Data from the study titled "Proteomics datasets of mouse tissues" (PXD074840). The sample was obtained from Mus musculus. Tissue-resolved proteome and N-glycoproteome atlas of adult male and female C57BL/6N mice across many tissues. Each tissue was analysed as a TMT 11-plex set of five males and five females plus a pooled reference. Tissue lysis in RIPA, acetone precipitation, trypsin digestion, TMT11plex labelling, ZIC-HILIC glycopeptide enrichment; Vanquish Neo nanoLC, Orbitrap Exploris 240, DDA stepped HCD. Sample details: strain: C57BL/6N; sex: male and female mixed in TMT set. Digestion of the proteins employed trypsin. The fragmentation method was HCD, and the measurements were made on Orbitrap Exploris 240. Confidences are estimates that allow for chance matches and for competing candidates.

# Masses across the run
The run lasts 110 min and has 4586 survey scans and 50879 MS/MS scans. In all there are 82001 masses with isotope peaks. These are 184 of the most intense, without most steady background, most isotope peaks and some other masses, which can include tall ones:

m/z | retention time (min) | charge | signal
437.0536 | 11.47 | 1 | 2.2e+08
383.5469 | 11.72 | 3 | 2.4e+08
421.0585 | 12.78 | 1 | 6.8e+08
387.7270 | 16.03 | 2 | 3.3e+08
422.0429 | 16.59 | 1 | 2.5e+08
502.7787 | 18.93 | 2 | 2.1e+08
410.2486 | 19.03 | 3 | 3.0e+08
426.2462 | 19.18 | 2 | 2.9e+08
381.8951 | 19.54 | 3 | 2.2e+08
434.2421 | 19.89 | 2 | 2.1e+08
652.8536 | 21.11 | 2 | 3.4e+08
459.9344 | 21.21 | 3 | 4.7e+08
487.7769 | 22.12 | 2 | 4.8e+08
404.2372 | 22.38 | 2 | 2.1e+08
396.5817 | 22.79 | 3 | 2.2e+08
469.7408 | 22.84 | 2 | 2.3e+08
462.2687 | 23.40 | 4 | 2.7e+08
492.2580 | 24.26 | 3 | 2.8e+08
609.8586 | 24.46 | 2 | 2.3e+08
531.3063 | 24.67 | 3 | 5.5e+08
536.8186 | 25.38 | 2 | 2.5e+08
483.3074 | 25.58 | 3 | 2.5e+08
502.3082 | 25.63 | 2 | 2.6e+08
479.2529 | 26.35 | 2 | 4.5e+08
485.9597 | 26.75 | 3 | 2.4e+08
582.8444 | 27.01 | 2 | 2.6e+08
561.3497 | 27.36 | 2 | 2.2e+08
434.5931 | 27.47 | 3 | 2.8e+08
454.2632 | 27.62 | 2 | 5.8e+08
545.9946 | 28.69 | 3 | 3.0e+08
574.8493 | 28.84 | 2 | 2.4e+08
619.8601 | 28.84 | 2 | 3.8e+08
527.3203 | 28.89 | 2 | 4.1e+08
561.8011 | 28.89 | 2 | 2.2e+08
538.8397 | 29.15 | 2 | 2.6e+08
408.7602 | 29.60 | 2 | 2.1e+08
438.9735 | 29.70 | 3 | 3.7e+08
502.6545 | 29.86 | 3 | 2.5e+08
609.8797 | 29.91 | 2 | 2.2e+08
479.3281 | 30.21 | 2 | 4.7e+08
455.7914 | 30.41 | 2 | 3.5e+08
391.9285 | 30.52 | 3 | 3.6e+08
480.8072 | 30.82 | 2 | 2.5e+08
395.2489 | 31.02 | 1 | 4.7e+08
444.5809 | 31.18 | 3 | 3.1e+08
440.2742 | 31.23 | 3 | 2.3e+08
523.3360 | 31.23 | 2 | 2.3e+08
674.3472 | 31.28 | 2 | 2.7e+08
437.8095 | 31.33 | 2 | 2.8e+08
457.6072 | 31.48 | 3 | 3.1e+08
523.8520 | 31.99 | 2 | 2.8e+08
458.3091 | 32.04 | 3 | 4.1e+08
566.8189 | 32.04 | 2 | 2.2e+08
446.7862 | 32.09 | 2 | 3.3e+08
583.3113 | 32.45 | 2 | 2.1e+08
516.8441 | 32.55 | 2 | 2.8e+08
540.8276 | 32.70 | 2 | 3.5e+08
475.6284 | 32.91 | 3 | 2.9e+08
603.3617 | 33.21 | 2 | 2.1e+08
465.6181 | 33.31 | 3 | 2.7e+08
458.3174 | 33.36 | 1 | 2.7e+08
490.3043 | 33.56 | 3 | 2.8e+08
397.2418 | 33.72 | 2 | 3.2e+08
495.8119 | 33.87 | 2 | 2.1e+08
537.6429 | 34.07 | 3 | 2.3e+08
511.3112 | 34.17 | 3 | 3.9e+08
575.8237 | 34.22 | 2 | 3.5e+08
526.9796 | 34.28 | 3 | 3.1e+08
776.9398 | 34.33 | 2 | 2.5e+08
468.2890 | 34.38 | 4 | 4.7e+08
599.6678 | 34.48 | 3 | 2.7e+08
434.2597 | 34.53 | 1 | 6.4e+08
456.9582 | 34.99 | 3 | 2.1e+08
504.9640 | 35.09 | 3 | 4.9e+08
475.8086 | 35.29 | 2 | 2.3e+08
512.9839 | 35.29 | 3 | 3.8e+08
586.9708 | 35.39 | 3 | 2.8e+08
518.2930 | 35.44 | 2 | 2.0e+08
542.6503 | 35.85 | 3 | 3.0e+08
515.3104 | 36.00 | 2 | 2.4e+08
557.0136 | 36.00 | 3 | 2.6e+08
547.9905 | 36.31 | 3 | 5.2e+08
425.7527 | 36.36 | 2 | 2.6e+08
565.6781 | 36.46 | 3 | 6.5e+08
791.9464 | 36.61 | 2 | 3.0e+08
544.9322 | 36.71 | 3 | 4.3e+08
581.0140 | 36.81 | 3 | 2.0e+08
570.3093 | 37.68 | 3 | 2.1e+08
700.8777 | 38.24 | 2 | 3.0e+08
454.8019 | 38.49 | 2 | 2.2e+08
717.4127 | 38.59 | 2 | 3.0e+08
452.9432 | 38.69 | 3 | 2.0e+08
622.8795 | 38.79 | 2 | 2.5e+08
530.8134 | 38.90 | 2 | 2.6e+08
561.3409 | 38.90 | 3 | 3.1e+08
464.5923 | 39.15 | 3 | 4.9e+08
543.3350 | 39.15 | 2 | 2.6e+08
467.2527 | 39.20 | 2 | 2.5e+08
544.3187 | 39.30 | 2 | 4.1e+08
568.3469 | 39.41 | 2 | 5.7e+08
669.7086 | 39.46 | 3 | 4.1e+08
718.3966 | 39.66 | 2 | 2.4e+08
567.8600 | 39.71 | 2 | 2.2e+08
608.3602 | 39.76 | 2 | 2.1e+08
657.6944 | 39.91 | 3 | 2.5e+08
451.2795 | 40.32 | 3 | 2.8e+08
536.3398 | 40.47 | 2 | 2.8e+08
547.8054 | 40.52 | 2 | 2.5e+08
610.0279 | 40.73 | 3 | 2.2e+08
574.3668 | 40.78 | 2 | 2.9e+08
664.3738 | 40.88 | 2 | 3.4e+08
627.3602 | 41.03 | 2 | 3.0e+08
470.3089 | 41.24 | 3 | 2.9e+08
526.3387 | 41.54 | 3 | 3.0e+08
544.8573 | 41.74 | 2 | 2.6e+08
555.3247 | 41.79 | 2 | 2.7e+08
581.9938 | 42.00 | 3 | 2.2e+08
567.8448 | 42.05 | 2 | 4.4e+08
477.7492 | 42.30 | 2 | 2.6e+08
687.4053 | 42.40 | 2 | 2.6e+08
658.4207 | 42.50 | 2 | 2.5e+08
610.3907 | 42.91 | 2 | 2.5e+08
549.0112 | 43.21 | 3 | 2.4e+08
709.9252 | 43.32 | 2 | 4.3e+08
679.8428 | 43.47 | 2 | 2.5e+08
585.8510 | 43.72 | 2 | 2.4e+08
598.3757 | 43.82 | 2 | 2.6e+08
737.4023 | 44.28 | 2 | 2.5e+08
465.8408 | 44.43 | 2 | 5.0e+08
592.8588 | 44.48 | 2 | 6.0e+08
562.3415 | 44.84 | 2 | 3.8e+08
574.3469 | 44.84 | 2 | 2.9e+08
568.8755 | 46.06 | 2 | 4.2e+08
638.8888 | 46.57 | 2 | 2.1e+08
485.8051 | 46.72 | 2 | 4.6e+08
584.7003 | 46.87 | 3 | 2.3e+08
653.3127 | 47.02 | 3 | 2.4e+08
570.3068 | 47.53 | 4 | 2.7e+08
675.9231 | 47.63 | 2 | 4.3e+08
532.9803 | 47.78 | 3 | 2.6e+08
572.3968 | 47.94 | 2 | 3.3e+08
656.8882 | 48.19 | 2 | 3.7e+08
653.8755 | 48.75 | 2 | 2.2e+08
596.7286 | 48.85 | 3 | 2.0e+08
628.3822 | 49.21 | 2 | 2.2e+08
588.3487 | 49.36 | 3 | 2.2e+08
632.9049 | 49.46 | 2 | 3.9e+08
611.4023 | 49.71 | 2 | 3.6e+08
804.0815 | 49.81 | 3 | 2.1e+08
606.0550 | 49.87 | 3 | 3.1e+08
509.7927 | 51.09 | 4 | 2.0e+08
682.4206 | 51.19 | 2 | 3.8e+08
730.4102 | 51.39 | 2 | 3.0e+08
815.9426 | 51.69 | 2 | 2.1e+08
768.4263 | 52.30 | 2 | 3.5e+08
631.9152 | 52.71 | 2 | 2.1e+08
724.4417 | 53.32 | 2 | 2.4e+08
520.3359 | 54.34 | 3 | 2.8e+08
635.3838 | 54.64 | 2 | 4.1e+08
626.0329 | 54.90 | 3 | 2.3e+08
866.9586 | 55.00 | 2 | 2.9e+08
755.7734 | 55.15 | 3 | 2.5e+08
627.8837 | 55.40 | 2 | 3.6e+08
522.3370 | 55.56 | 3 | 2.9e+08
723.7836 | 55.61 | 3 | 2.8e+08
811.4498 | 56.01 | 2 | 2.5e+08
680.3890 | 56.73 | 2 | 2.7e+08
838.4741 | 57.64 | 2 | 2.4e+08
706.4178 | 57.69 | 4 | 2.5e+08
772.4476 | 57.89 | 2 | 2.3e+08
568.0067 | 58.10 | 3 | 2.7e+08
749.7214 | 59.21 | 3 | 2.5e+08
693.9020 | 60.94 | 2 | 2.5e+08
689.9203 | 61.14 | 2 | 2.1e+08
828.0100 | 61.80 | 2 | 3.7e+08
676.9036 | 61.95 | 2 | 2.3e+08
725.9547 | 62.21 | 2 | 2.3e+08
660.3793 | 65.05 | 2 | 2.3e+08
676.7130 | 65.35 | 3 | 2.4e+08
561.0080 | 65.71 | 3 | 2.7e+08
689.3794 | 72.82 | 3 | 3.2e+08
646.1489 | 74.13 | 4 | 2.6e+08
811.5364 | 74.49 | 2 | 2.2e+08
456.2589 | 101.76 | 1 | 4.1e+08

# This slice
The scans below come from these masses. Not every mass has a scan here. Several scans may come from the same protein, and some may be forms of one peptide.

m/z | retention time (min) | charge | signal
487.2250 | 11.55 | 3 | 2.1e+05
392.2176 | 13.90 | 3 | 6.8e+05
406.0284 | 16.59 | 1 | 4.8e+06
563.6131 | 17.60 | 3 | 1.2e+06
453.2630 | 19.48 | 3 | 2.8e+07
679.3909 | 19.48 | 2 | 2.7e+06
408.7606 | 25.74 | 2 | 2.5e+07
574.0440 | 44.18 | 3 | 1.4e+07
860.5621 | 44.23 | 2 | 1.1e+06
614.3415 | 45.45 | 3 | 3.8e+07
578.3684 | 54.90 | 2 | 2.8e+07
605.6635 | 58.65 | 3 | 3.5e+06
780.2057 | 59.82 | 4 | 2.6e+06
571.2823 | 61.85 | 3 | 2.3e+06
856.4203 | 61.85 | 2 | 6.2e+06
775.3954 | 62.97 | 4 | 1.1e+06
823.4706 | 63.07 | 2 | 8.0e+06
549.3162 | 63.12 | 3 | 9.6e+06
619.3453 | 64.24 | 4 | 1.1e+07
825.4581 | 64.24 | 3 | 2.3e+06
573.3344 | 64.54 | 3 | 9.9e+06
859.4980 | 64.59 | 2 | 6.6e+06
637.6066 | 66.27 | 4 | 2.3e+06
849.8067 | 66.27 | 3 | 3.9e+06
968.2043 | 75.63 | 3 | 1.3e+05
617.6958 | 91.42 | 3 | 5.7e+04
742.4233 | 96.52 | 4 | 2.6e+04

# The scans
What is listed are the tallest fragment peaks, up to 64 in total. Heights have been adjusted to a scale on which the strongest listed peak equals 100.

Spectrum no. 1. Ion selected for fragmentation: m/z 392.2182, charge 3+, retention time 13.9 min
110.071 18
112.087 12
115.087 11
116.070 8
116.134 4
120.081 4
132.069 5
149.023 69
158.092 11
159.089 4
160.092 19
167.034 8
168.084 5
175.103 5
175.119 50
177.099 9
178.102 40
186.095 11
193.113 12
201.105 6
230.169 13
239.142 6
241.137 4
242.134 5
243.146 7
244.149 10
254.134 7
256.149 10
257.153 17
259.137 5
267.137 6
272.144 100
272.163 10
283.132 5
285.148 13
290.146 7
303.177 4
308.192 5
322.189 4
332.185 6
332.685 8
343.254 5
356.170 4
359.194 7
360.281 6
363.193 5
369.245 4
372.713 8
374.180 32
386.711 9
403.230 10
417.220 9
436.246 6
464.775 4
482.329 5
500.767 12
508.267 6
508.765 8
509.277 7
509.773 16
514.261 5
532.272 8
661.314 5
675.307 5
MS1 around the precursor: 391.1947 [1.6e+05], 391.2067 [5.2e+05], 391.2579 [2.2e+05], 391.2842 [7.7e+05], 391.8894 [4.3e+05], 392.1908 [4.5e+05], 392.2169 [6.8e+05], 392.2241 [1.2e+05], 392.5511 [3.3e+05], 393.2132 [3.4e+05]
Rank 1: (+229.16)-RQEELDR 65%; or (+229.16)-RQEEVER 15%
Another sequence also explains some of the peaks.
Protein: Structural maintenance of chromosomes protein 3 (Smc3, Q9CW03), if the peptide is right
Fragment assignments under the best match:
ion	m/z
y(1)	175.119
tag ion	230.169
b(6)^2+	500.767
y(3)-H2O^2+	193.113
imm(R-NH3)	112.087
y(1)-NH3	158.092
y(3)	403.230
b(4)^2+	386.711
y(4)	532.272
y(2)	290.146
y(4)-H2O	514.261
y(5)	661.314
b(3)^2+	322.189

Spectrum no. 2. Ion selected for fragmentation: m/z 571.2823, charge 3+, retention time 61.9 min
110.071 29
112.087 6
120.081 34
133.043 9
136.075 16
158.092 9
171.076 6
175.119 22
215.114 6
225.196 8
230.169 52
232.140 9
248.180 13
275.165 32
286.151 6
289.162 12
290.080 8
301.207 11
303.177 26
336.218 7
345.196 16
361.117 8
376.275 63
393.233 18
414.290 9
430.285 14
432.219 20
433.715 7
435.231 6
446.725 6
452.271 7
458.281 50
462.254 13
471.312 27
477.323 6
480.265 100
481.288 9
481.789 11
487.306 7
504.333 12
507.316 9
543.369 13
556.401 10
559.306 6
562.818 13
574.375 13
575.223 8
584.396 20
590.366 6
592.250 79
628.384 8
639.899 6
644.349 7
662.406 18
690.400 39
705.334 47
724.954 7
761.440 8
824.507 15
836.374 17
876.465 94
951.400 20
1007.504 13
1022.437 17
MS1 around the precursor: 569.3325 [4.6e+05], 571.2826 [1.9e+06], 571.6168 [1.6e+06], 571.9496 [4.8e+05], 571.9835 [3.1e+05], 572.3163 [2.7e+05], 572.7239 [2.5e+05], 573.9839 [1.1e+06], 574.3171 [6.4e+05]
Rank 1: (+229.16)-YSPIADMLC(+57.02)EAGR 99%
Protein: Peroxisomal bifunctional enzyme (Ehhadh, Q9DBM2)
Fragment assignments:
ion	m/z
b(2)	480.265
b(6)	876.465
y(5)	592.250
tag ion	230.169
y(6)	705.334
b(4)	690.400
y(3)	303.177
y(1)	175.119
y(4)	432.219
y(8)	951.400
a(4)	662.406
b(1)	393.233
y(7)	836.374
y(9)	1022.437
imm(Y)	136.075
b(7)	1007.504
b(2)-H2O	462.254
y(2)	232.140
imm(C(cam))	133.043
y(1)-NH3	158.092
int. C(+57.02)EA	361.117
b(5)	761.440
int. C(+57.02)E	290.080
y(5)-NH3	575.223
a(2)	452.271
imm(R-NH3)	112.087
y(2)-NH3	215.114
b(3)-H2O	559.306
y(3)-NH3	286.151

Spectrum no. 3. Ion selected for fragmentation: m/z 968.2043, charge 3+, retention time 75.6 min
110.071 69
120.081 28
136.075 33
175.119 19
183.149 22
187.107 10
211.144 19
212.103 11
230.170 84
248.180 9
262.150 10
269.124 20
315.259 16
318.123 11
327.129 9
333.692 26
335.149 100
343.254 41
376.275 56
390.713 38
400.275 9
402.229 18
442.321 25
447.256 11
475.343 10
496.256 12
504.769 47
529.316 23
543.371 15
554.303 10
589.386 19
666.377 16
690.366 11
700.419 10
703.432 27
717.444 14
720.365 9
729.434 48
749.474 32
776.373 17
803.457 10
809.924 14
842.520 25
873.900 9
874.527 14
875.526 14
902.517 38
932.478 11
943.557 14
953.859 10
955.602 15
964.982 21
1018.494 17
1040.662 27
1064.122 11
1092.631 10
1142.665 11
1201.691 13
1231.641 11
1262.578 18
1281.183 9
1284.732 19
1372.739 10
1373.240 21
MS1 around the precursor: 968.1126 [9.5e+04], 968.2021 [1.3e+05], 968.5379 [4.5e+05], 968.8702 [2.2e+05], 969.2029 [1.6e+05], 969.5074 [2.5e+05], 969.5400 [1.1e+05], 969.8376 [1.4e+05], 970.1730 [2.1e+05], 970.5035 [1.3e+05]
Rank 1: (+229.16)-LVTADIITVENK(+229.16)ELEGVLGDC(+57.02)R 99%
Protein: Arsenite methyltransferase (As3mt, Q91WU5)
Fragment assignments:
ion	m/z
y(2)	335.149
tag ion	230.170
b(5)	729.434
b(1)	343.254
b(2)	442.321
b(6)	842.520
y(1)	175.119
b(20)^2+	1284.732
y(7)	776.373
y(9)	1018.494
a(1)	315.259
b(7)	955.602
b(3)	543.371
y(12)^2+	809.924
y(2)-NH3	318.123
b(15)^2+	1064.122
int. VENK(+229.16)	700.419
b(16)^2+	1092.631

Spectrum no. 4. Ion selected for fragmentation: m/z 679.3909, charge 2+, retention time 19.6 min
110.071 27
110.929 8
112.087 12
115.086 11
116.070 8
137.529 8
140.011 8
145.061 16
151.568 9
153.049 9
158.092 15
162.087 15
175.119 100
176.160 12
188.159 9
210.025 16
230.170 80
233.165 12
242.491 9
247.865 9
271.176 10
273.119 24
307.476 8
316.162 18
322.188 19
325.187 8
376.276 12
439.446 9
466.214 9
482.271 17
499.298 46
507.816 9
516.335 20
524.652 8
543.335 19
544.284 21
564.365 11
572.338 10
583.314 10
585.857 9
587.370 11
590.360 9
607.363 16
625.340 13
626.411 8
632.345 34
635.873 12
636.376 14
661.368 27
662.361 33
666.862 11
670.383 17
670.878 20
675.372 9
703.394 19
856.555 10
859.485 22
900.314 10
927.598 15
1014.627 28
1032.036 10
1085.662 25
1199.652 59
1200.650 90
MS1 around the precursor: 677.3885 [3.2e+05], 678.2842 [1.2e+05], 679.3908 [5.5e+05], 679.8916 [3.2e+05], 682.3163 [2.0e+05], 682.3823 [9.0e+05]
Rank 1: SGQASAK(+229.16)PNLR 99%
Protein: Peroxisomal bifunctional enzyme (Ehhadh, Q9DBM2)
Fragment assignments:
ion	m/z
y(1)	175.119
tag ion	230.170
y(4)	499.298
y(7)	1014.627
y(8)	1085.662
b(3)	273.119
b(7)	859.485
precursor-NH3^2+	670.878
int. SAK(+229.16)	516.335
y(8)^2+	543.335
y(4)-NH3	482.271
precursor-H2O^2+	670.383
y(9)^2+	607.363
b(2)	145.061
y(6)	927.598
y(1)-NH3	158.092
y(10)^2+ isotope	636.376
imm(R-NH3)	112.087
y(10)^2+	635.873
int. ASAK(+229.16)	587.370
y(5)	856.555
y(2)-NH3	271.176
y(7)^2+	507.816
int. PNL	325.187

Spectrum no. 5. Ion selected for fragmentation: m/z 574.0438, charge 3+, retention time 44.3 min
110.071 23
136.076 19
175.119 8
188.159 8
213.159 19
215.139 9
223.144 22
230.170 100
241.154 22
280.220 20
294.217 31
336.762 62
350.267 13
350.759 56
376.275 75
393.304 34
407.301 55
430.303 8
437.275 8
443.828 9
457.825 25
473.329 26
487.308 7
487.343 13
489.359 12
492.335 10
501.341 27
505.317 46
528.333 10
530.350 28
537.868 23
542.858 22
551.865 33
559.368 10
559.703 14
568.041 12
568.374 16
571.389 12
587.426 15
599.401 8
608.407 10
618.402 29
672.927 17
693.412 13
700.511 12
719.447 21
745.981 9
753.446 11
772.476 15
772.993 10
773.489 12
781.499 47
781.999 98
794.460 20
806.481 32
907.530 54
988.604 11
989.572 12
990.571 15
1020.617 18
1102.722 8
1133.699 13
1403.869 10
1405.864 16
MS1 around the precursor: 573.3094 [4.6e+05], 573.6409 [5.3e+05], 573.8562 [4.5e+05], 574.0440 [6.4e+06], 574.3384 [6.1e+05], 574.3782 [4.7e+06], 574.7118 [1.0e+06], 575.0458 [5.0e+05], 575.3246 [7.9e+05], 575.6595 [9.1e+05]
Rank 1: (+229.16)-K(+229.16)IITSTLEK(+229.16) 99%
Protein: Peroxisomal bifunctional enzyme (Ehhadh, Q9DBM2)
Fragment assignments:
ion	m/z
tag ion	230.170
y(1)	376.275
b(2)^2+	350.759
b(3)^2+	407.301
y(6)	907.530
y(2)	505.317
b(6)^2+	551.865
y(5)	806.481
b(1)^2+	294.217
y(3)	618.402
b(5)^2+	501.341
b(4)^2+	457.825
b(6)-H2O^2+	542.858
y(4)	719.447
y(7)	1020.617
b(8)^2+	672.927
precursor-H2O^3+ isotope	568.374
b(1)	587.426
y(8)	1133.699
precursor-H2O^3+	568.041
b(2)	700.511
b(7)^2+	608.407
b(5)-H2O^2+	492.335
int. IT	215.139
b(6)	1102.722
b(7)-H2O^2+	599.401
y(2)-H2O	487.308

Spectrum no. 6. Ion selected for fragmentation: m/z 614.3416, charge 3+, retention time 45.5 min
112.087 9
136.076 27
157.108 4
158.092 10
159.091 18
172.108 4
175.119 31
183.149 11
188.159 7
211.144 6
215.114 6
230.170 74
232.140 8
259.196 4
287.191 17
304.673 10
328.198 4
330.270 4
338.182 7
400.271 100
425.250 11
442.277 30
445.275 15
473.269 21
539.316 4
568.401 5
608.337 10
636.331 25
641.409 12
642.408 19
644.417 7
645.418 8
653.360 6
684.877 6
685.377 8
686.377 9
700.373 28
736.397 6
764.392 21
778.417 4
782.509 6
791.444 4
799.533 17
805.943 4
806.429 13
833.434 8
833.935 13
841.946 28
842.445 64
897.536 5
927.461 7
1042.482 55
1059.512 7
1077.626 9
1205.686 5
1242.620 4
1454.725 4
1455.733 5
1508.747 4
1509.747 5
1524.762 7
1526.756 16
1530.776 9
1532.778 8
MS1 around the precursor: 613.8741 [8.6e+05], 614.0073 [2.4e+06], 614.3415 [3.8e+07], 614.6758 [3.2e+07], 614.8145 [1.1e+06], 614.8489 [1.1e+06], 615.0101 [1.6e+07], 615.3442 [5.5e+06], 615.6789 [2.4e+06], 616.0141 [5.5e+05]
Rank 1: (+229.16)-GWYQYDK(+229.16)PLGR 99%
Protein: Peroxisomal bifunctional enzyme (Ehhadh, Q9DBM2)
Fragment assignments:
ion	m/z
y(5)^2+	400.271
tag ion	230.170
b(6)	1042.482
y(1)	175.119
y(4)	442.277
b(7)^2+	700.373
imm(Y)	136.076
b(3)	636.331
b(2)	473.269
b(4)	764.392
imm(W)	159.091
y(5)	799.533
b(1)	287.191
a(2)	445.275
y(4)-NH3	425.250
int. PL-CO	183.149
y(1)-NH3	158.092
precursor-H2O^3+	608.337
y(7)	1077.626
imm(R-NH3)	112.087
y(2)	232.140
y(9)^2+ isotope	685.377
b(5)	927.461
y(5)-NH3	782.509
y(9)^2+	684.877
a(4)	736.397
y(2)-NH3	215.114
int. PL	211.144
y(8)	1205.686
y(6)-NH3	897.536
int. K(+229.16)PL	568.401
y(7)^2+	539.316
a(1)	259.196
y(1)-H2O	157.108
y(3)-NH3	328.198

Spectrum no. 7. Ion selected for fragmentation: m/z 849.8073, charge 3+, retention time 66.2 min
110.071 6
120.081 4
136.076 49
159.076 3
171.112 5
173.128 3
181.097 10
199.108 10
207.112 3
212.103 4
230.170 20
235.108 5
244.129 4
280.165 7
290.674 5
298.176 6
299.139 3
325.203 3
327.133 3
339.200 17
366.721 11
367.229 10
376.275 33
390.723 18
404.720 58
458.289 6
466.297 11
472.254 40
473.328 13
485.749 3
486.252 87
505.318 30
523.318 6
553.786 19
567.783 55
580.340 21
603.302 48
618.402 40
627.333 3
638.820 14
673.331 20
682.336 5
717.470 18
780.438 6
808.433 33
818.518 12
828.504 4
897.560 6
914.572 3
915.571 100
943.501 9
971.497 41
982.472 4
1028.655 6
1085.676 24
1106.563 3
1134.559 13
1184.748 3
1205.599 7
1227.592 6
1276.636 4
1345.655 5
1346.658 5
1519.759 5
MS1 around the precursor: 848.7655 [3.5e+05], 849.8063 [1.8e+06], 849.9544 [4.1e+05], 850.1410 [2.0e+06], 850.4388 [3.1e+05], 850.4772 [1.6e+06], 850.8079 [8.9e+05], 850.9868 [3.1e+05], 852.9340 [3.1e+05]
Rank 1: (+229.16)-HVGGPMYYAASVGLPTVLEK(+229.16) 99%
Protein: Peroxisomal bifunctional enzyme (Ehhadh, Q9DBM2)
Fragment assignments:
ion	m/z
y(6)	915.571
b(7)^2+	486.252
b(6)^2+	404.720
b(8)^2+	567.783
imm(Y)	136.076
b(9)^2+	603.302
b(7)	971.497
y(3)	618.402
b(6)	808.433
y(1)	376.275
y(2)	505.318
y(8)	1085.676
b(4)	580.340
b(11)-H2O^2+	673.331
tag ion	230.170
y(4)	717.470
b(5)^2+	339.200
b(10)^2+	638.820
b(8)	1134.559
y(5)	818.518
b(2)	466.297
int. PT-H2O	181.097
b(1)	367.229
int. PT	199.108
a(7)	943.501
int. PTV-H2O	280.165
b(9)	1205.599
b(3)	523.318
a(6)	780.438
y(6)^2+	458.289
int. PTV	298.176
y(6)-H2O	897.560
imm(H)	110.071
y(7)	1028.655
int. GL	171.112
b(11)-H2O isotope	1346.658
b(11)-H2O	1345.655
b(13)	1519.759
int. YA	235.108
b(11)^2+	682.336
b(4)^2+	290.674
int. SVG	244.129
b(10)	1276.636
int. GGP	212.103
int. YY	327.133
y(9)	1184.748
int. AS	159.076
int. YA-CO	207.112
a(8)	1106.563
int. YY-CO	299.139

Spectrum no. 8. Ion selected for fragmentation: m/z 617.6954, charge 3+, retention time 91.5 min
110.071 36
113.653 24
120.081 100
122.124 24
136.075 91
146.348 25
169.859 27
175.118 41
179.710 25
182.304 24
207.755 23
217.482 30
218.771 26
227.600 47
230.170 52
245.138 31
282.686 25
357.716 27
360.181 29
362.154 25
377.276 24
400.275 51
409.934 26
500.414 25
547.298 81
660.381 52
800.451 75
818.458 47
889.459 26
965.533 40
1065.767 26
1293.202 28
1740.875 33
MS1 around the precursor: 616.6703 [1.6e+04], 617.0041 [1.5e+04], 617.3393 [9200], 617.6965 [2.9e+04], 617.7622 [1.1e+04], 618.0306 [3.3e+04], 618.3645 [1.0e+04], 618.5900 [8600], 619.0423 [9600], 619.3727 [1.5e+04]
Rank 1: (+229.16)-GLPFSSFLILPFQR 90%
Protein: Ephexin-1 (Ngef, Q8CHT1)
Fragment assignments:
ion	m/z
imm(F)	120.081
y(4)	547.298
b(6)-H2O	800.451
tag ion	230.170
y(5)	660.381
b(2)	400.275
b(6)	818.458
y(1)	175.118
b(7)	965.533

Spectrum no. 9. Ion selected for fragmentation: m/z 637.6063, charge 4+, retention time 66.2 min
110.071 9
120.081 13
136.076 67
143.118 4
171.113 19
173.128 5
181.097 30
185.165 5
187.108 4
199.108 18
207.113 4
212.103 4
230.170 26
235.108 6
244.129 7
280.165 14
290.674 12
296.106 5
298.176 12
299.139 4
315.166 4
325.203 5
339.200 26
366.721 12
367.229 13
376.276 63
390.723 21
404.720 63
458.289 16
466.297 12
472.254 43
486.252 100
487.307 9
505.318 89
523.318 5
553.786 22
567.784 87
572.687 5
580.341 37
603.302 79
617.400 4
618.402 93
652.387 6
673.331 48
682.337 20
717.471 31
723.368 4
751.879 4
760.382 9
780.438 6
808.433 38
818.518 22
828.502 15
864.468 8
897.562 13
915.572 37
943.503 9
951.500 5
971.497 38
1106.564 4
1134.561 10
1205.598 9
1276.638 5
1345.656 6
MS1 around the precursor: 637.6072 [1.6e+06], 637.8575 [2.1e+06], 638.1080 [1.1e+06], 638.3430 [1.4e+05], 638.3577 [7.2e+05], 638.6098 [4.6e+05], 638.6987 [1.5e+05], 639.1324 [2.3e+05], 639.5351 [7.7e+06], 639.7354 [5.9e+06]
Same neutral mass as scan 7, at another charge and at about the same time. Recurring here: scan 7's b(11)^2+, y(1), y(2), y(3), y(4), y(5), y(6) and y(6)^2+.
Rank 1: (+229.16)-HVGGPMYYAASVGLPTVLEK(+229.16) 99%
Protein: Peroxisomal bifunctional enzyme (Ehhadh, Q9DBM2)
Fragment assignments:
ion	m/z
b(7)^2+	486.252
y(3)	618.402
y(2)	505.318
b(8)^2+	567.784
b(9)^2+	603.302
imm(Y)	136.076
y(1)	376.276
b(6)^2+	404.720
b(11)-H2O^2+	673.331
b(7)	971.497
b(6)	808.433
b(4)	580.341
y(6)	915.572
y(4)	717.471
int. PT-H2O	181.097
tag ion	230.170
b(5)^2+	339.200
y(5)	818.518
b(11)^2+	682.337
int. GL	171.113
int. PT	199.108
y(6)^2+	458.289
int. PTV-H2O	280.165
b(1)	367.229
y(6)-H2O	897.562
int. PTV	298.176
b(4)^2+	290.674
b(2)	466.297
b(8)	1134.561
y(2)-H2O	487.307
imm(H)	110.071
b(13)^2+	760.382
b(9)	1205.598
a(7)	943.503
int. SVG	244.129
int. YA	235.108
a(6)	780.438
b(11)-H2O	1345.656
b(3)	523.318
b(10)	1276.638
int. SV	187.108
int. ASVG	315.166
int. GGP	212.103
a(8)	1106.564
int. YA-CO	207.113
int. GL-CO	143.118

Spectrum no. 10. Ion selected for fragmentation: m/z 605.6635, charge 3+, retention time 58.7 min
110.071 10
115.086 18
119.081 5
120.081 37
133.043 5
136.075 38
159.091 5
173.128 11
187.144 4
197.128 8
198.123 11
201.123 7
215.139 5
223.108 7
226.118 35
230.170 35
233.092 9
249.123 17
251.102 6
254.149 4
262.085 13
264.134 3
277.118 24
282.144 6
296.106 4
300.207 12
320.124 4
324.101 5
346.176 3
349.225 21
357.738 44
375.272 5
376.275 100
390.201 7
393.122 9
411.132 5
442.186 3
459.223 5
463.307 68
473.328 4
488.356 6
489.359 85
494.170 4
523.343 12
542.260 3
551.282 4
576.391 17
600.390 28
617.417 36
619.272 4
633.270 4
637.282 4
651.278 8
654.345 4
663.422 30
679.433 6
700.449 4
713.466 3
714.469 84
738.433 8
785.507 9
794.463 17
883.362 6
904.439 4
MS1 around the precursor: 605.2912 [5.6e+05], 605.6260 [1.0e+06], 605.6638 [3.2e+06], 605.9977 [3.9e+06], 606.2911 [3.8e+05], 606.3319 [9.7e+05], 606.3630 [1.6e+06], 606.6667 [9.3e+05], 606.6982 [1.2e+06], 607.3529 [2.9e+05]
Rank 1: YSSPTTIATVMSLSK(+229.16) 99%
Protein: Peroxisomal bifunctional enzyme (Ehhadh, Q9DBM2)
Fragment assignments:
ion	m/z
y(1)	376.275
y(2)	463.307
imm(Y)	136.075
tag ion	230.170
y(4)	663.422
y(3)	576.391
y(5)	794.463
b(2)-H2O	233.092
a(2)	223.108
b(2)	251.102
b(3)-H2O	320.124
b(6)-H2O	619.272
b(6)	637.282
b(9)-H2O	904.439

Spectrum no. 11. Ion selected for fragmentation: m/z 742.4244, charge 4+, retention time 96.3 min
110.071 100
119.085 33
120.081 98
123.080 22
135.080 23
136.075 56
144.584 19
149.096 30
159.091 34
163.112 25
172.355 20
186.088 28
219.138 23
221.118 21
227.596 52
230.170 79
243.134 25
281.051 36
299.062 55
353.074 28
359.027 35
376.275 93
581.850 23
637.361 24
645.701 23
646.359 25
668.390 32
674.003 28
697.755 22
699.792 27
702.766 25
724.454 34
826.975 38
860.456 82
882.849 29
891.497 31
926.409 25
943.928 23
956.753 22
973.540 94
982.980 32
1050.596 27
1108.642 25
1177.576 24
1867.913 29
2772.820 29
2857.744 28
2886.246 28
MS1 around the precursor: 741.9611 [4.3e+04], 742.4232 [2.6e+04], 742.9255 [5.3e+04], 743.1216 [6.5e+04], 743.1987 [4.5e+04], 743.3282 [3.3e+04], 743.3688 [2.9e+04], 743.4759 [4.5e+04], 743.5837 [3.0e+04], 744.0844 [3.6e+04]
Rank 1: (+229.16)-ELSSVDLVIEAVFEDMNLK(+229.16)K(+229.16) 90%
Protein: Peroxisomal bifunctional enzyme (Ehhadh, Q9DBM2)
Fragment assignments:
ion	m/z
imm(F)	120.081
b(7)	973.540
y(1)	376.275
b(6)	860.456
tag ion	230.170
y(10)^2+	826.975
y(7)^2+	668.390
y(11)^2+	891.497
b(4)	646.359

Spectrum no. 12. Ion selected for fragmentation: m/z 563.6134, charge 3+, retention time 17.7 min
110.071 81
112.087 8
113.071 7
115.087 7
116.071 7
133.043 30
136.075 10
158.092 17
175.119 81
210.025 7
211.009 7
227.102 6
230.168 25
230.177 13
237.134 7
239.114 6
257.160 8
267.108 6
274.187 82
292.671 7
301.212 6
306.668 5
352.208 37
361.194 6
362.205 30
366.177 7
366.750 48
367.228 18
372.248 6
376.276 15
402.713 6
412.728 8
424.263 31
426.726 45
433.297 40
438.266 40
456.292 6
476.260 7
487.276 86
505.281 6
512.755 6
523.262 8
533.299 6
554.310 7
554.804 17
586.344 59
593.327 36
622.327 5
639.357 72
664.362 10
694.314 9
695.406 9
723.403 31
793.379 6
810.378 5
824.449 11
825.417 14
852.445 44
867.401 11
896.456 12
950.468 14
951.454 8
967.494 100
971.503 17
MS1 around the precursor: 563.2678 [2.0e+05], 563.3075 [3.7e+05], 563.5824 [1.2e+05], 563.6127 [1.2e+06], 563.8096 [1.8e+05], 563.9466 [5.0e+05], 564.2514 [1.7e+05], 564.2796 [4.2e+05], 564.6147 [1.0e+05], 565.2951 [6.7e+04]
Rank 1: (+229.16)-HAPEGTGGC(+57.02)C(+57.02)GK(+229.16) 99%
Protein: Arsenite methyltransferase (As3mt, Q91WU5)
Fragment assignments:
ion	m/z
imm(H)	110.071
b(2)	438.266
y(2)	433.297
y(3)	593.327
imm(C(cam))	133.043
tag ion	230.168
b(1)	367.228
y(1)	376.276
y(6)	867.401
b(4)	664.362
b(6)-H2O^2+	402.713
b(5)^2+	361.194
y(5)	810.378

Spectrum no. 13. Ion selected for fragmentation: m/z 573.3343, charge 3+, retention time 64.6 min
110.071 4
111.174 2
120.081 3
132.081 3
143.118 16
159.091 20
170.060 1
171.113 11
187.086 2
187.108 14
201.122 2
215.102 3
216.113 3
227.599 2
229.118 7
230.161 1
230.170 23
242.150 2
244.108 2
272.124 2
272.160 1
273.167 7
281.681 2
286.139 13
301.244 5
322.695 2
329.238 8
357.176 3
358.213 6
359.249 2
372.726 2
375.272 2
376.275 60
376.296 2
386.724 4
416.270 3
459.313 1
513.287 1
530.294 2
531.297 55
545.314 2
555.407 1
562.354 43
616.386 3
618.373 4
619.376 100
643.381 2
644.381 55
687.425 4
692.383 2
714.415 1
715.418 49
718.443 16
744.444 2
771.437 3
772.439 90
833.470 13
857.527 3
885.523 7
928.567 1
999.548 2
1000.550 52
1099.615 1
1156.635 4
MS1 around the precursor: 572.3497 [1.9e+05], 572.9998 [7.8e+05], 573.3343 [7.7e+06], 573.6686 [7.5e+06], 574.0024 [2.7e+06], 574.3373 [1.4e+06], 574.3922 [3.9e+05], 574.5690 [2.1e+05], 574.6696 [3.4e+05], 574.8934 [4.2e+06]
Rank 1: (+229.16)-VSDLAGLDVGWK(+229.16) 99%
Protein: Peroxisomal bifunctional enzyme (Ehhadh, Q9DBM2)
Fragment assignments:
ion	m/z
y(3)	619.376
b(6)	772.439
y(1)	376.275
b(3)	531.297
b(4)	644.381
b(8)	1000.550
b(5)	715.418
y(2)	562.354
tag ion	230.170
imm(W)	159.091
int. GL-CO	143.118
y(4)	718.443
int. DV-CO	187.108
int. GLD	286.139
y(5)	833.470
int. GL	171.113
b(1)	329.238
b(7)	885.523
y(2)-NH3^2+	273.167
int. DL	229.118
a(1)	301.244
b(10)	1156.635
a(5)	687.425
int. GW-CO	216.113
int. DLAG	357.176
a(7)	857.527
b(2)	416.270
a(4)	616.386
int. DV	215.102
int. LAG	242.150
y(2)^2+	281.681
int. GW	244.108
a(6)	744.444
int. DL-CO	201.122
y(1)-NH3	359.249
int. DVG	272.124
b(9)	1099.615
b(3)-H2O	513.287

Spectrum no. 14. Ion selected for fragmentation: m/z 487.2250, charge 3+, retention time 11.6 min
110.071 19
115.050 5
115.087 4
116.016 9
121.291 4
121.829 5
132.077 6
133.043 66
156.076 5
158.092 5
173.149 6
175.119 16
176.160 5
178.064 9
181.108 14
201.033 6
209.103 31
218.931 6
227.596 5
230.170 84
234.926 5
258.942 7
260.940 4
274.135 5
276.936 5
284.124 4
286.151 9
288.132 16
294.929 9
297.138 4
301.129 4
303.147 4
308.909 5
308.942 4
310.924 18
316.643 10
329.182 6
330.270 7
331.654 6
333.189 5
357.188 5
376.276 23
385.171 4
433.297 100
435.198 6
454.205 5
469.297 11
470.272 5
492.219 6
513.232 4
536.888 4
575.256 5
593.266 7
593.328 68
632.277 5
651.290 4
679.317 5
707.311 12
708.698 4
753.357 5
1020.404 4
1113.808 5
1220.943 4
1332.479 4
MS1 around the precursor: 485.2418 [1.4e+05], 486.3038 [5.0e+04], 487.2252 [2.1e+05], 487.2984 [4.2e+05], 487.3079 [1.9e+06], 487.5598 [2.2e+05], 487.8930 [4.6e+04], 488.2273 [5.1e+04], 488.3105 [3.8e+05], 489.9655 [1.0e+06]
Compared with scan 12, the neutral mass is about 229.17 Da lighter. The peaks in common include that scan's y(1), y(2) and y(3). Shifted by that mass: that scan's b(2) to 209.103, b(4) to 435.198.
Rank 1: HAPEGTGGC(+57.02)C(+57.02)GK(+229.16) 99%
Protein: Arsenite methyltransferase (As3mt, Q91WU5)
Fragment assignments:
ion	m/z
y(2)	433.297
tag ion	230.170
y(3)	593.328
imm(C(cam))	133.043
b(2)	209.103
y(1)	376.276
imm(H)	110.071
b(6)-H2O^2+	288.132
a(2)	181.108
b(8)	707.311
b(7)-H2O^2+	316.643
b(6)	593.266
b(4)	435.198
b(5)	492.219
a(8)	679.317
b(7)-H2O	632.277
int. GG	115.050
y(4)	753.357
b(6)-H2O	575.256
int. PEG	284.124
b(6)^2+	297.138
int. PEGT	385.171

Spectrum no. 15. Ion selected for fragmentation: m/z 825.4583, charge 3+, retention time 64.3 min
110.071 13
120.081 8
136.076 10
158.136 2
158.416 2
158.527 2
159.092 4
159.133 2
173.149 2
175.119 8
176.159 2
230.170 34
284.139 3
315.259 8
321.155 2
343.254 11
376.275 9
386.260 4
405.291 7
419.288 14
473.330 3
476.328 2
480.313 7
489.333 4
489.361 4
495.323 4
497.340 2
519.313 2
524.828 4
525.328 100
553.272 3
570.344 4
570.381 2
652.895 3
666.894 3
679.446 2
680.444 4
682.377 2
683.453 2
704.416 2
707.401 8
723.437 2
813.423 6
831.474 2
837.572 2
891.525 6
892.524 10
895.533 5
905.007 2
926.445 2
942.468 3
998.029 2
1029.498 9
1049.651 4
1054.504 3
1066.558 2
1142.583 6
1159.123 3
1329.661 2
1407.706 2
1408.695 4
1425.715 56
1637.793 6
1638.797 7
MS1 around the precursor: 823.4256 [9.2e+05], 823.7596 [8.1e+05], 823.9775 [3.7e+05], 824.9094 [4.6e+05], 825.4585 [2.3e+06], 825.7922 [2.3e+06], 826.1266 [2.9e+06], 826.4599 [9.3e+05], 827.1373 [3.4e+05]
Rank 1: (+229.16)-IHK(+229.16)PDPWLSEFLSQYR 99%
Protein: Peroxisomal bifunctional enzyme (Ehhadh, Q9DBM2)
Fragment assignments:
ion	m/z
b(5)^2+	525.328
y(11)	1425.715
tag ion	230.170
b(3)^2+	419.288
imm(H)	110.071
b(1)	343.254
imm(Y)	136.076
y(8)	1029.498
a(1)	315.259
imm(F)	120.081
int. HK(+229.16)PD	707.401
y(1)	175.119
y(13) isotope	1638.797
b(2)	480.313
y(13)	1637.793
y(9)	1142.583
y(6)	813.423
int. HK(+229.16)	495.323
int. K(+229.16)PD	570.344
imm(W)	159.092
b(5)	1049.651
y(11)-NH3	1408.695
int. PW	284.139
b(7)^2+	666.894
y(7)	942.468
y(4)	553.272
y(11)-H2O	1407.706
y(2)-NH3	321.155
b(10)^2+	831.474
y(14)^2+	998.029
b(3)	837.572
b(8)^2+	723.437
y(15)^2+	1066.558
b(11)^2+	905.007

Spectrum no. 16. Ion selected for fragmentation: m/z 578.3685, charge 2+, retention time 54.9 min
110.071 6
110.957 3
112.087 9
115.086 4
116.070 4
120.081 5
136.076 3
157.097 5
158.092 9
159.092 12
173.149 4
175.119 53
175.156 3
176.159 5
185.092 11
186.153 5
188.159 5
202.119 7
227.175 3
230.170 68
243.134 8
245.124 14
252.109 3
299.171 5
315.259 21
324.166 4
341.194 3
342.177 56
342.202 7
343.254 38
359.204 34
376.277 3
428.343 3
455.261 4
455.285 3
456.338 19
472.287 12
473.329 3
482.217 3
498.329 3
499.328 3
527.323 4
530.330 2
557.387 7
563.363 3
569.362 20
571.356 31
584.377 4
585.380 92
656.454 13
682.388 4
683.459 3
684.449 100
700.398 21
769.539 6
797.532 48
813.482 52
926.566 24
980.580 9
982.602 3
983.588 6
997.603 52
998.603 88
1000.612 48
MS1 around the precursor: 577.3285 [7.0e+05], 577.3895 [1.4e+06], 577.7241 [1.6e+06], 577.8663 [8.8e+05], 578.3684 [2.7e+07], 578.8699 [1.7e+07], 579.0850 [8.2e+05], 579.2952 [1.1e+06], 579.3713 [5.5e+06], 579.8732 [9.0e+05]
Rank 1: (+229.16)-LLEVIPSR 99%
Protein: Peroxisomal bifunctional enzyme (Ehhadh, Q9DBM2)
Fragment assignments:
ion	m/z
b(4)	684.449
b(3)	585.380
tag ion	230.170
y(3)-NH3	342.177
y(1)	175.119
y(7)	813.482
b(5)	797.532
b(1)	343.254
y(3)	359.204
y(5)	571.356
a(1)	315.259
y(6)	700.398
precursor-H2O^2+	569.362
b(2)	456.338
y(2)-NH3	245.124
a(4)	656.454
y(4)	472.287
int. PS	185.092
y(1)-NH3	158.092
imm(R-NH3)	112.087
int. LE	243.134
a(3)	557.387
int. LEV	342.202
a(5)	769.539
int. PS-CO	157.097
y(4)-NH3	455.261
y(6)-H2O	682.388
int. LEVI	455.285
a(2)	428.343
y(3)-H2O	341.194

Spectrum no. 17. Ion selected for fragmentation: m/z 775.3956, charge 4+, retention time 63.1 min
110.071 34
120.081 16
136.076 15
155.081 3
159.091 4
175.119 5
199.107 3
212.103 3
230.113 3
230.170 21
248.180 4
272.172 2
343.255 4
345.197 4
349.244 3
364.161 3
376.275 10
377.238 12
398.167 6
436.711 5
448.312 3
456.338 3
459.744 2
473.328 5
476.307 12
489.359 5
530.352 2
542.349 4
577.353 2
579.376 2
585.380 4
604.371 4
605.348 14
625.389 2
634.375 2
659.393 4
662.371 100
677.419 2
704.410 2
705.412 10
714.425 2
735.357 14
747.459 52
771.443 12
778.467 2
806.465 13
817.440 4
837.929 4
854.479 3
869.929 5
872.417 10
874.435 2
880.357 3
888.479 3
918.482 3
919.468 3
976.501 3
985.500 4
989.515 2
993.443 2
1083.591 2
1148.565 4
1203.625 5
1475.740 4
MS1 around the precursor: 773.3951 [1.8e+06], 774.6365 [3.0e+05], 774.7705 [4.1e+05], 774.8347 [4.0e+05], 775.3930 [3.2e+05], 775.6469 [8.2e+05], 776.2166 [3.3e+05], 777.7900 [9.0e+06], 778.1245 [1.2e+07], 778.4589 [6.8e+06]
Rank 1: (+229.16)-ILEEGM(+15.99)AASPEHIDVIYLHGYGWPR 99%
Protein: Peroxisomal bifunctional enzyme (Ehhadh, Q9DBM2)
Fragment assignments:
ion	m/z
imm(H)	110.071
tag ion	230.170
imm(Y)	136.076
y(6)	735.357
b(5)	771.443
y(7)	872.417
y(7)^2+	436.711
b(14)^2+	869.929
y(1)	175.119
y(9)	1148.565
imm(W)	159.091
y(12)	1475.740
y(8)	985.500
b(3)	585.380
b(1)	343.255
b(6)-CH4SO	854.479
int. AAS-H2O	212.103
int. AAS	230.113
b(15)^2+	919.468
b(2)	456.338
y(16)^2+	976.501
b(6)	918.482
int. PEH	364.161
y(2)	272.172
b(4)	714.425
b(9)-CH4SO	1083.591
b(7)	989.515

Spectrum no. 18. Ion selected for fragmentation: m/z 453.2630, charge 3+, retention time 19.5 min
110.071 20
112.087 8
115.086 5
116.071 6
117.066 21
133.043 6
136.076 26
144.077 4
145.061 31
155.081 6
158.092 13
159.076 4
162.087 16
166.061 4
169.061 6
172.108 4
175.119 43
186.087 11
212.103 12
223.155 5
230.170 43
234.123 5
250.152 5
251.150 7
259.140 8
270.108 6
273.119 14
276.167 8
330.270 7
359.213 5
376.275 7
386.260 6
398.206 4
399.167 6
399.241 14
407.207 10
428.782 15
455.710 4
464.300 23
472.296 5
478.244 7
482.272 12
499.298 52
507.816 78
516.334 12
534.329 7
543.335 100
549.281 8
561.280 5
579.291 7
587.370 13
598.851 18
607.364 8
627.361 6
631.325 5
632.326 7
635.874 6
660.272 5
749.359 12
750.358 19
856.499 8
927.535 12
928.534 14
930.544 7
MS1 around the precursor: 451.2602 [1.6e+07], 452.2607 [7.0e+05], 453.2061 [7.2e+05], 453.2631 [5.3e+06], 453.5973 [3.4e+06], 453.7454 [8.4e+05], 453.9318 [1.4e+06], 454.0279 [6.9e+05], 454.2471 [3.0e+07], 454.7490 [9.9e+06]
Same neutral mass as scan 4, at another charge and at about the same time. Shared peaks include that scan's b(2), b(3), y(1), y(4), y(7)^2+, y(8)^2+, y(9)^2+ and y(10)^2+.
Rank 1: SGQASAK(+229.16)PNLR 99%
Protein: Peroxisomal bifunctional enzyme (Ehhadh, Q9DBM2)
Fragment assignments:
ion	m/z
y(8)^2+	543.335
y(7)^2+	507.816
y(4)	499.298
y(1)	175.119
tag ion	230.170
b(2)	145.061
y(6)^2+	464.300
a(2)	117.066
y(9)-NH3^2+	598.851
y(5)^2+	428.782
b(3)	273.119
y(1)-NH3	158.092
int. ASAK(+229.16)	587.370
int. SAK(+229.16)	516.334
int. PN	212.103
y(4)-NH3	482.272
int. GQ	186.087
y(9)^2+	607.364
imm(R-NH3)	112.087
y(8)-H2O^2+	534.329
y(10)^2+	635.874
y(10)-NH3^2+	627.361
y(4)^2+	250.152
int. AS	159.076

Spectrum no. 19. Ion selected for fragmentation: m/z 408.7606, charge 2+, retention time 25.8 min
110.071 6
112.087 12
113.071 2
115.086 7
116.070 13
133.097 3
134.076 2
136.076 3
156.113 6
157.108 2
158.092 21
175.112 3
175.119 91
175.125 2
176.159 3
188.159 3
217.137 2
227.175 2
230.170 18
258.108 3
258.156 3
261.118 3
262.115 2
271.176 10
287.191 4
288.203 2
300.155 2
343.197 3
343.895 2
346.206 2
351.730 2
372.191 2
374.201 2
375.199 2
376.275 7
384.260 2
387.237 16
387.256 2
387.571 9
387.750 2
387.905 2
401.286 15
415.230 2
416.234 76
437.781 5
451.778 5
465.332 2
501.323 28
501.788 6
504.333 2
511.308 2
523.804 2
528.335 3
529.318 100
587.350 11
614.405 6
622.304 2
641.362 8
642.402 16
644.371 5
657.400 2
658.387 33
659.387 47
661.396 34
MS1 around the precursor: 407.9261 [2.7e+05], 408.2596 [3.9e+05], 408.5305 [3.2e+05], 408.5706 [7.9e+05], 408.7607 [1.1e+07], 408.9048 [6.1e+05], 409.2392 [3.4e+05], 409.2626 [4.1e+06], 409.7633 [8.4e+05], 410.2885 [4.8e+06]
Rank 1: unknown

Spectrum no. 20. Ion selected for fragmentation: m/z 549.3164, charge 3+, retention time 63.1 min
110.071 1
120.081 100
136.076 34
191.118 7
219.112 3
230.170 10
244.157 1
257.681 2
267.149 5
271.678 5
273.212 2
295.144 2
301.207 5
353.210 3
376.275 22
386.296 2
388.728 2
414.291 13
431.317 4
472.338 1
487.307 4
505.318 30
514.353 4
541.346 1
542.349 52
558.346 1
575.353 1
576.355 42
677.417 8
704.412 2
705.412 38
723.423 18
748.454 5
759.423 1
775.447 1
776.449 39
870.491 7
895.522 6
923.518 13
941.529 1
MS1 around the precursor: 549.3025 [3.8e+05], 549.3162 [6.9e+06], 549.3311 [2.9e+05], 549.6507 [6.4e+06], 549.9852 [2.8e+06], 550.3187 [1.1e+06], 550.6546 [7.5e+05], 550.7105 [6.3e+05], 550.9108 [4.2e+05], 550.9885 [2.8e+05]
Rank 1: (+229.16)-ALQYAFFAEK(+229.16) 99%
Protein: Peroxisomal bifunctional enzyme (Ehhadh, Q9DBM2)
Fragment assignments:
ion	m/z
imm(F)	120.081
b(3)	542.349
y(3)	576.355
b(5)	776.449
b(4)	705.412
imm(Y)	136.076
y(2)	505.318
y(1)	376.275
y(4)	723.423
b(6)	923.518
b(2)	414.291
tag ion	230.170
a(4)	677.417
int. AF-CO	191.118
y(5)	870.491
a(6)	895.522
b(1)	301.207
int. FF-CO	267.149
a(5)	748.454
y(2)-H2O	487.307
a(3)	514.353
int. AF	219.112
y(4)-H2O^2+	353.210
int. FF	295.144
a(2)	386.296
a(1)	273.212
y(3)-H2O	558.346
y(2)-H2O^2+	244.157
y(6)	941.529
b(5)-NH3	759.423

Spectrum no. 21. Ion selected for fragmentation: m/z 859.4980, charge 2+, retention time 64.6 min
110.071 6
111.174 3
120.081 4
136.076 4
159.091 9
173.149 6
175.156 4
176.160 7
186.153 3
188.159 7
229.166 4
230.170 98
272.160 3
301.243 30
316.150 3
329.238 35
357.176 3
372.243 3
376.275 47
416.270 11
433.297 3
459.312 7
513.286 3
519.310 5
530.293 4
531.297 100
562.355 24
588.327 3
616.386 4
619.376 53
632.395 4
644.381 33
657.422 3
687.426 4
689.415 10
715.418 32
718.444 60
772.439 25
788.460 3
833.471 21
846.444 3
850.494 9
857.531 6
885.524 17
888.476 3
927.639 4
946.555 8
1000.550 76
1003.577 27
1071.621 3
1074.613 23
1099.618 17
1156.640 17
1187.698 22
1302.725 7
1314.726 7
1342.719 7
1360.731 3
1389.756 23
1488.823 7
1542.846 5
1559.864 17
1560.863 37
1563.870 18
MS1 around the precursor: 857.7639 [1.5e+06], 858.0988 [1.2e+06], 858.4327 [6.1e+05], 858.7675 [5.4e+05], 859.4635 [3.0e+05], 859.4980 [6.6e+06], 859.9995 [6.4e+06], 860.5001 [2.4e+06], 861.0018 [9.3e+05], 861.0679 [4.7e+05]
The same neutral mass as scan 13, at another charge and at about the same time. Shared peaks include that scan's b(8), b(9), b(10), y(1), y(2), y(3), y(4) and y(5).
Rank 1: (+229.16)-VSDLAGLDVGWK(+229.16) 99%
Protein: Peroxisomal bifunctional enzyme (Ehhadh, Q9DBM2)
Fragment assignments:
ion	m/z
b(3)	531.297
tag ion	230.170
b(8)	1000.550
y(4)	718.444
y(3)	619.376
y(1)	376.275
b(1)	329.238
b(4)	644.381
b(5)	715.418
a(1)	301.243
y(7)	1003.577
b(6)	772.439
y(2)	562.355
y(11)	1389.756
y(8)	1074.613
y(9)	1187.698
y(5)	833.471
b(9)	1099.618
b(7)	885.524
b(10)	1156.640
b(2)	416.270
imm(W)	159.091
precursor-H2O^2+	850.494
y(6)	946.555
a(11)	1314.726
b(11)	1342.719
y(10)	1302.725
a(7)	857.531
a(5)	687.426
a(4)	616.386
int. DLAG	357.176
int. SDL	316.150
b(3)-H2O	513.286
a(9)	1071.621

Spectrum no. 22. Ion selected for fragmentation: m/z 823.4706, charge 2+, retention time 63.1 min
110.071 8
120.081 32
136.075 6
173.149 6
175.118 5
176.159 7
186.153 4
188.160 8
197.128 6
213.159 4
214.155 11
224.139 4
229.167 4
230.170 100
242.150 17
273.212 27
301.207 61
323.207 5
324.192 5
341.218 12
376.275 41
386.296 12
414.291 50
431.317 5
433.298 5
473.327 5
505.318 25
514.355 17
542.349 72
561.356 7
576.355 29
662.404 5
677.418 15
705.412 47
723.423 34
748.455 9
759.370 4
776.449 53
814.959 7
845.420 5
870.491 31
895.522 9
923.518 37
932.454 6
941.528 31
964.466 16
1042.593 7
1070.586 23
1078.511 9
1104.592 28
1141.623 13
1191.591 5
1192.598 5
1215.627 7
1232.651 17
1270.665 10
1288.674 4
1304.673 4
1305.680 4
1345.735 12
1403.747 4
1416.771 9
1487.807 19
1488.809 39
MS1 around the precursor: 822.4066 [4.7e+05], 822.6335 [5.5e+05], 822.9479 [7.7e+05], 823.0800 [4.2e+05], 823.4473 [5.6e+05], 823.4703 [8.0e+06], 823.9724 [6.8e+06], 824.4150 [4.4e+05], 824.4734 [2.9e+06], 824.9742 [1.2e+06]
Same neutral mass as scan 20, in a different charge state and at about the same time. Shared peaks include scan 20's b(5), b(6), y(1), y(2), y(3), y(4), y(5) and y(6).
Rank 1: (+229.16)-ALQYAFFAEK(+229.16) 99%
Protein: Peroxisomal bifunctional enzyme (Ehhadh, Q9DBM2)
Fragment assignments:
ion	m/z
tag ion	230.170
b(3)	542.349
b(1)	301.207
b(5)	776.449
b(2)	414.291
b(4)	705.412
y(1)	376.275
b(6)	923.518
y(4)	723.423
imm(F)	120.081
y(5)	870.491
y(6)	941.528
y(3)	576.355
y(7)	1104.592
a(1)	273.212
y(2)	505.318
b(7)	1070.586
y(8)	1232.651
a(3)	514.355
int. LQ	242.150
a(4)	677.418
b(8)	1141.623
y(9)	1345.735
a(2)	386.296
int. LQ-CO	214.155
b(9)	1270.665
a(6)	895.522
a(5)	748.455
a(7)	1042.593
precursor-NH3^2+	814.959
y(8)-NH3	1215.627
imm(Y)	136.075

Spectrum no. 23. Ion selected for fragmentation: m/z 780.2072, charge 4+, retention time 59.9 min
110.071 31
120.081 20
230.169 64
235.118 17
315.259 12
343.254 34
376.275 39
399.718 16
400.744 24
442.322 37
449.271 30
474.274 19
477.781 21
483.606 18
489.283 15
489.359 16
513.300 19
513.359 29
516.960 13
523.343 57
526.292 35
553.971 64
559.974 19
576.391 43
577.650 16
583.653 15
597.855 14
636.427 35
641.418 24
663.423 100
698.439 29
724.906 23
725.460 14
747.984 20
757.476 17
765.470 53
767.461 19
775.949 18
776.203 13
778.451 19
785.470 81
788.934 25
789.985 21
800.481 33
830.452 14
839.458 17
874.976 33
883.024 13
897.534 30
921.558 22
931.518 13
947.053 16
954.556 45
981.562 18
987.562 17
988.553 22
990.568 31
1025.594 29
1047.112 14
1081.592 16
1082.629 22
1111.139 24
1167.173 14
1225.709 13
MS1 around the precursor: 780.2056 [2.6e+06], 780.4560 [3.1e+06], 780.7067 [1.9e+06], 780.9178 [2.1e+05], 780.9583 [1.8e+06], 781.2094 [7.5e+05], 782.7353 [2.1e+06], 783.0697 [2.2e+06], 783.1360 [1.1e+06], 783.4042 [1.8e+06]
Rank 1: (+229.16)-LVAQGSPPLK(+229.16)EWQSLAGPHSSK(+229.16)L 99%
Protein: Peroxisomal bifunctional enzyme (Ehhadh, Q9DBM2)
Fragment assignments:
ion	m/z
y(4)	663.423
b(6)	785.470
tag ion	230.169
y(7)	954.556
y(3)	576.391
b(2)	442.322
b(1)	343.254
y(5)	800.481
imm(H)	110.071
b(14)^2+	990.568
y(6)	897.534
y(6)^2+	449.271
b(5)	698.439
b(3)	513.359
y(8)	1025.594
y(5)^2+	400.744
b(17)^2+	1111.139
b(4)	641.418
b(16)^2+	1082.629
b(11)^2+	789.985
y(7)^2+	477.781
y(17)^3+	778.451
y(8)^2+	513.300
b(6)-H2O	767.461
b(14)-H2O^2+	981.562
precursor-NH3^4+	775.949
int. PH	235.118
a(6)	757.476
y(2)	489.359
b(13)^2+	947.053
y(17)^2+	1167.173
b(15)^2+	1047.112
b(10)^2+	725.460
precursor-NH3^4+ isotope	776.203
y(10)	1225.709
b(12)^2+	883.024
a(1)	315.259

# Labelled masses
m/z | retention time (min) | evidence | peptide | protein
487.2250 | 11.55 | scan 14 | HAPEGTGGC(+57.02)C(+57.02)GK(+229.16) | As3mt
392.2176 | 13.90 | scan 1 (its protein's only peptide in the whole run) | (+229.16)-RQEELDR (uncertain) | Smc3, if the peptide is right (rests on one peptide)
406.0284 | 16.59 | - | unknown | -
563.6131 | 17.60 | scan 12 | (+229.16)-HAPEGTGGC(+57.02)C(+57.02)GK(+229.16) | As3mt
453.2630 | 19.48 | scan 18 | SGQASAK(+229.16)PNLR | Ehhadh
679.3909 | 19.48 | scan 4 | SGQASAK(+229.16)PNLR | Ehhadh
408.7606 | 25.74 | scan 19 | unknown | -
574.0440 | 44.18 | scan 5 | (+229.16)-K(+229.16)IITSTLEK(+229.16) | Ehhadh
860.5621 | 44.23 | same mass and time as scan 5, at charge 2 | (+229.16)-K(+229.16)IITSTLEK(+229.16) | Ehhadh
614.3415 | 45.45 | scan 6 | (+229.16)-GWYQYDK(+229.16)PLGR | Ehhadh
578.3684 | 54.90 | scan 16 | (+229.16)-LLEVIPSR | Ehhadh
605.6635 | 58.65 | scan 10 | YSSPTTIATVMSLSK(+229.16) | Ehhadh
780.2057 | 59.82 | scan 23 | (+229.16)-LVAQGSPPLK(+229.16)EWQSLAGPHSSK(+229.16)L | Ehhadh
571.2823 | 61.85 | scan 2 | (+229.16)-YSPIADMLC(+57.02)EAGR | Ehhadh
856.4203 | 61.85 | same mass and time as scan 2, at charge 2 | (+229.16)-YSPIADMLC(+57.02)EAGR | Ehhadh
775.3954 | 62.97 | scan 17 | (+229.16)-ILEEGM(+15.99)AASPEHIDVIYLHGYGWPR | Ehhadh
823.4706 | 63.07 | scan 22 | (+229.16)-ALQYAFFAEK(+229.16) | Ehhadh
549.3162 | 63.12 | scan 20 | (+229.16)-ALQYAFFAEK(+229.16) | Ehhadh
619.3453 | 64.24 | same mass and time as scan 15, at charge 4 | (+229.16)-IHK(+229.16)PDPWLSEFLSQYR | Ehhadh
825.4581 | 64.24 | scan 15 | (+229.16)-IHK(+229.16)PDPWLSEFLSQYR | Ehhadh
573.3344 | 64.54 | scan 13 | (+229.16)-VSDLAGLDVGWK(+229.16) | Ehhadh
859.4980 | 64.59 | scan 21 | (+229.16)-VSDLAGLDVGWK(+229.16) | Ehhadh
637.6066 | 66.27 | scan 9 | (+229.16)-HVGGPMYYAASVGLPTVLEK(+229.16) | Ehhadh
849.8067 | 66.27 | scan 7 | (+229.16)-HVGGPMYYAASVGLPTVLEK(+229.16) | Ehhadh
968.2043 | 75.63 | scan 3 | (+229.16)-LVTADIITVENK(+229.16)ELEGVLGDC(+57.02)R | As3mt
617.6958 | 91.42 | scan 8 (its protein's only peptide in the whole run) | (+229.16)-GLPFSSFLILPFQR | Ngef (rests on one peptide)
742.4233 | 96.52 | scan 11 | (+229.16)-ELSSVDLVIEAVFEDMNLK(+229.16)K(+229.16) | Ehhadh

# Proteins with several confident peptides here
- Scans 2, 4, 5, 6, 7, 9, 10, 11, 13, 15, 16, 17, 18, 20, 21, 22 and 23: 13 peptides of Peroxisomal bifunctional enzyme (Ehhadh, Q9DBM2). These scans cover residues 265-274, 336-344, 349-359, 366-385, 437-459, 516-527, 553-565, 573-599, 629-673 and 696-718 of its 718 residues.
- Scans 3, 12 and 14: 2 peptides of Arsenite methyltransferase (As3mt, Q91WU5). These scans cover residues 231-252 and 361-372 of its 376 residues.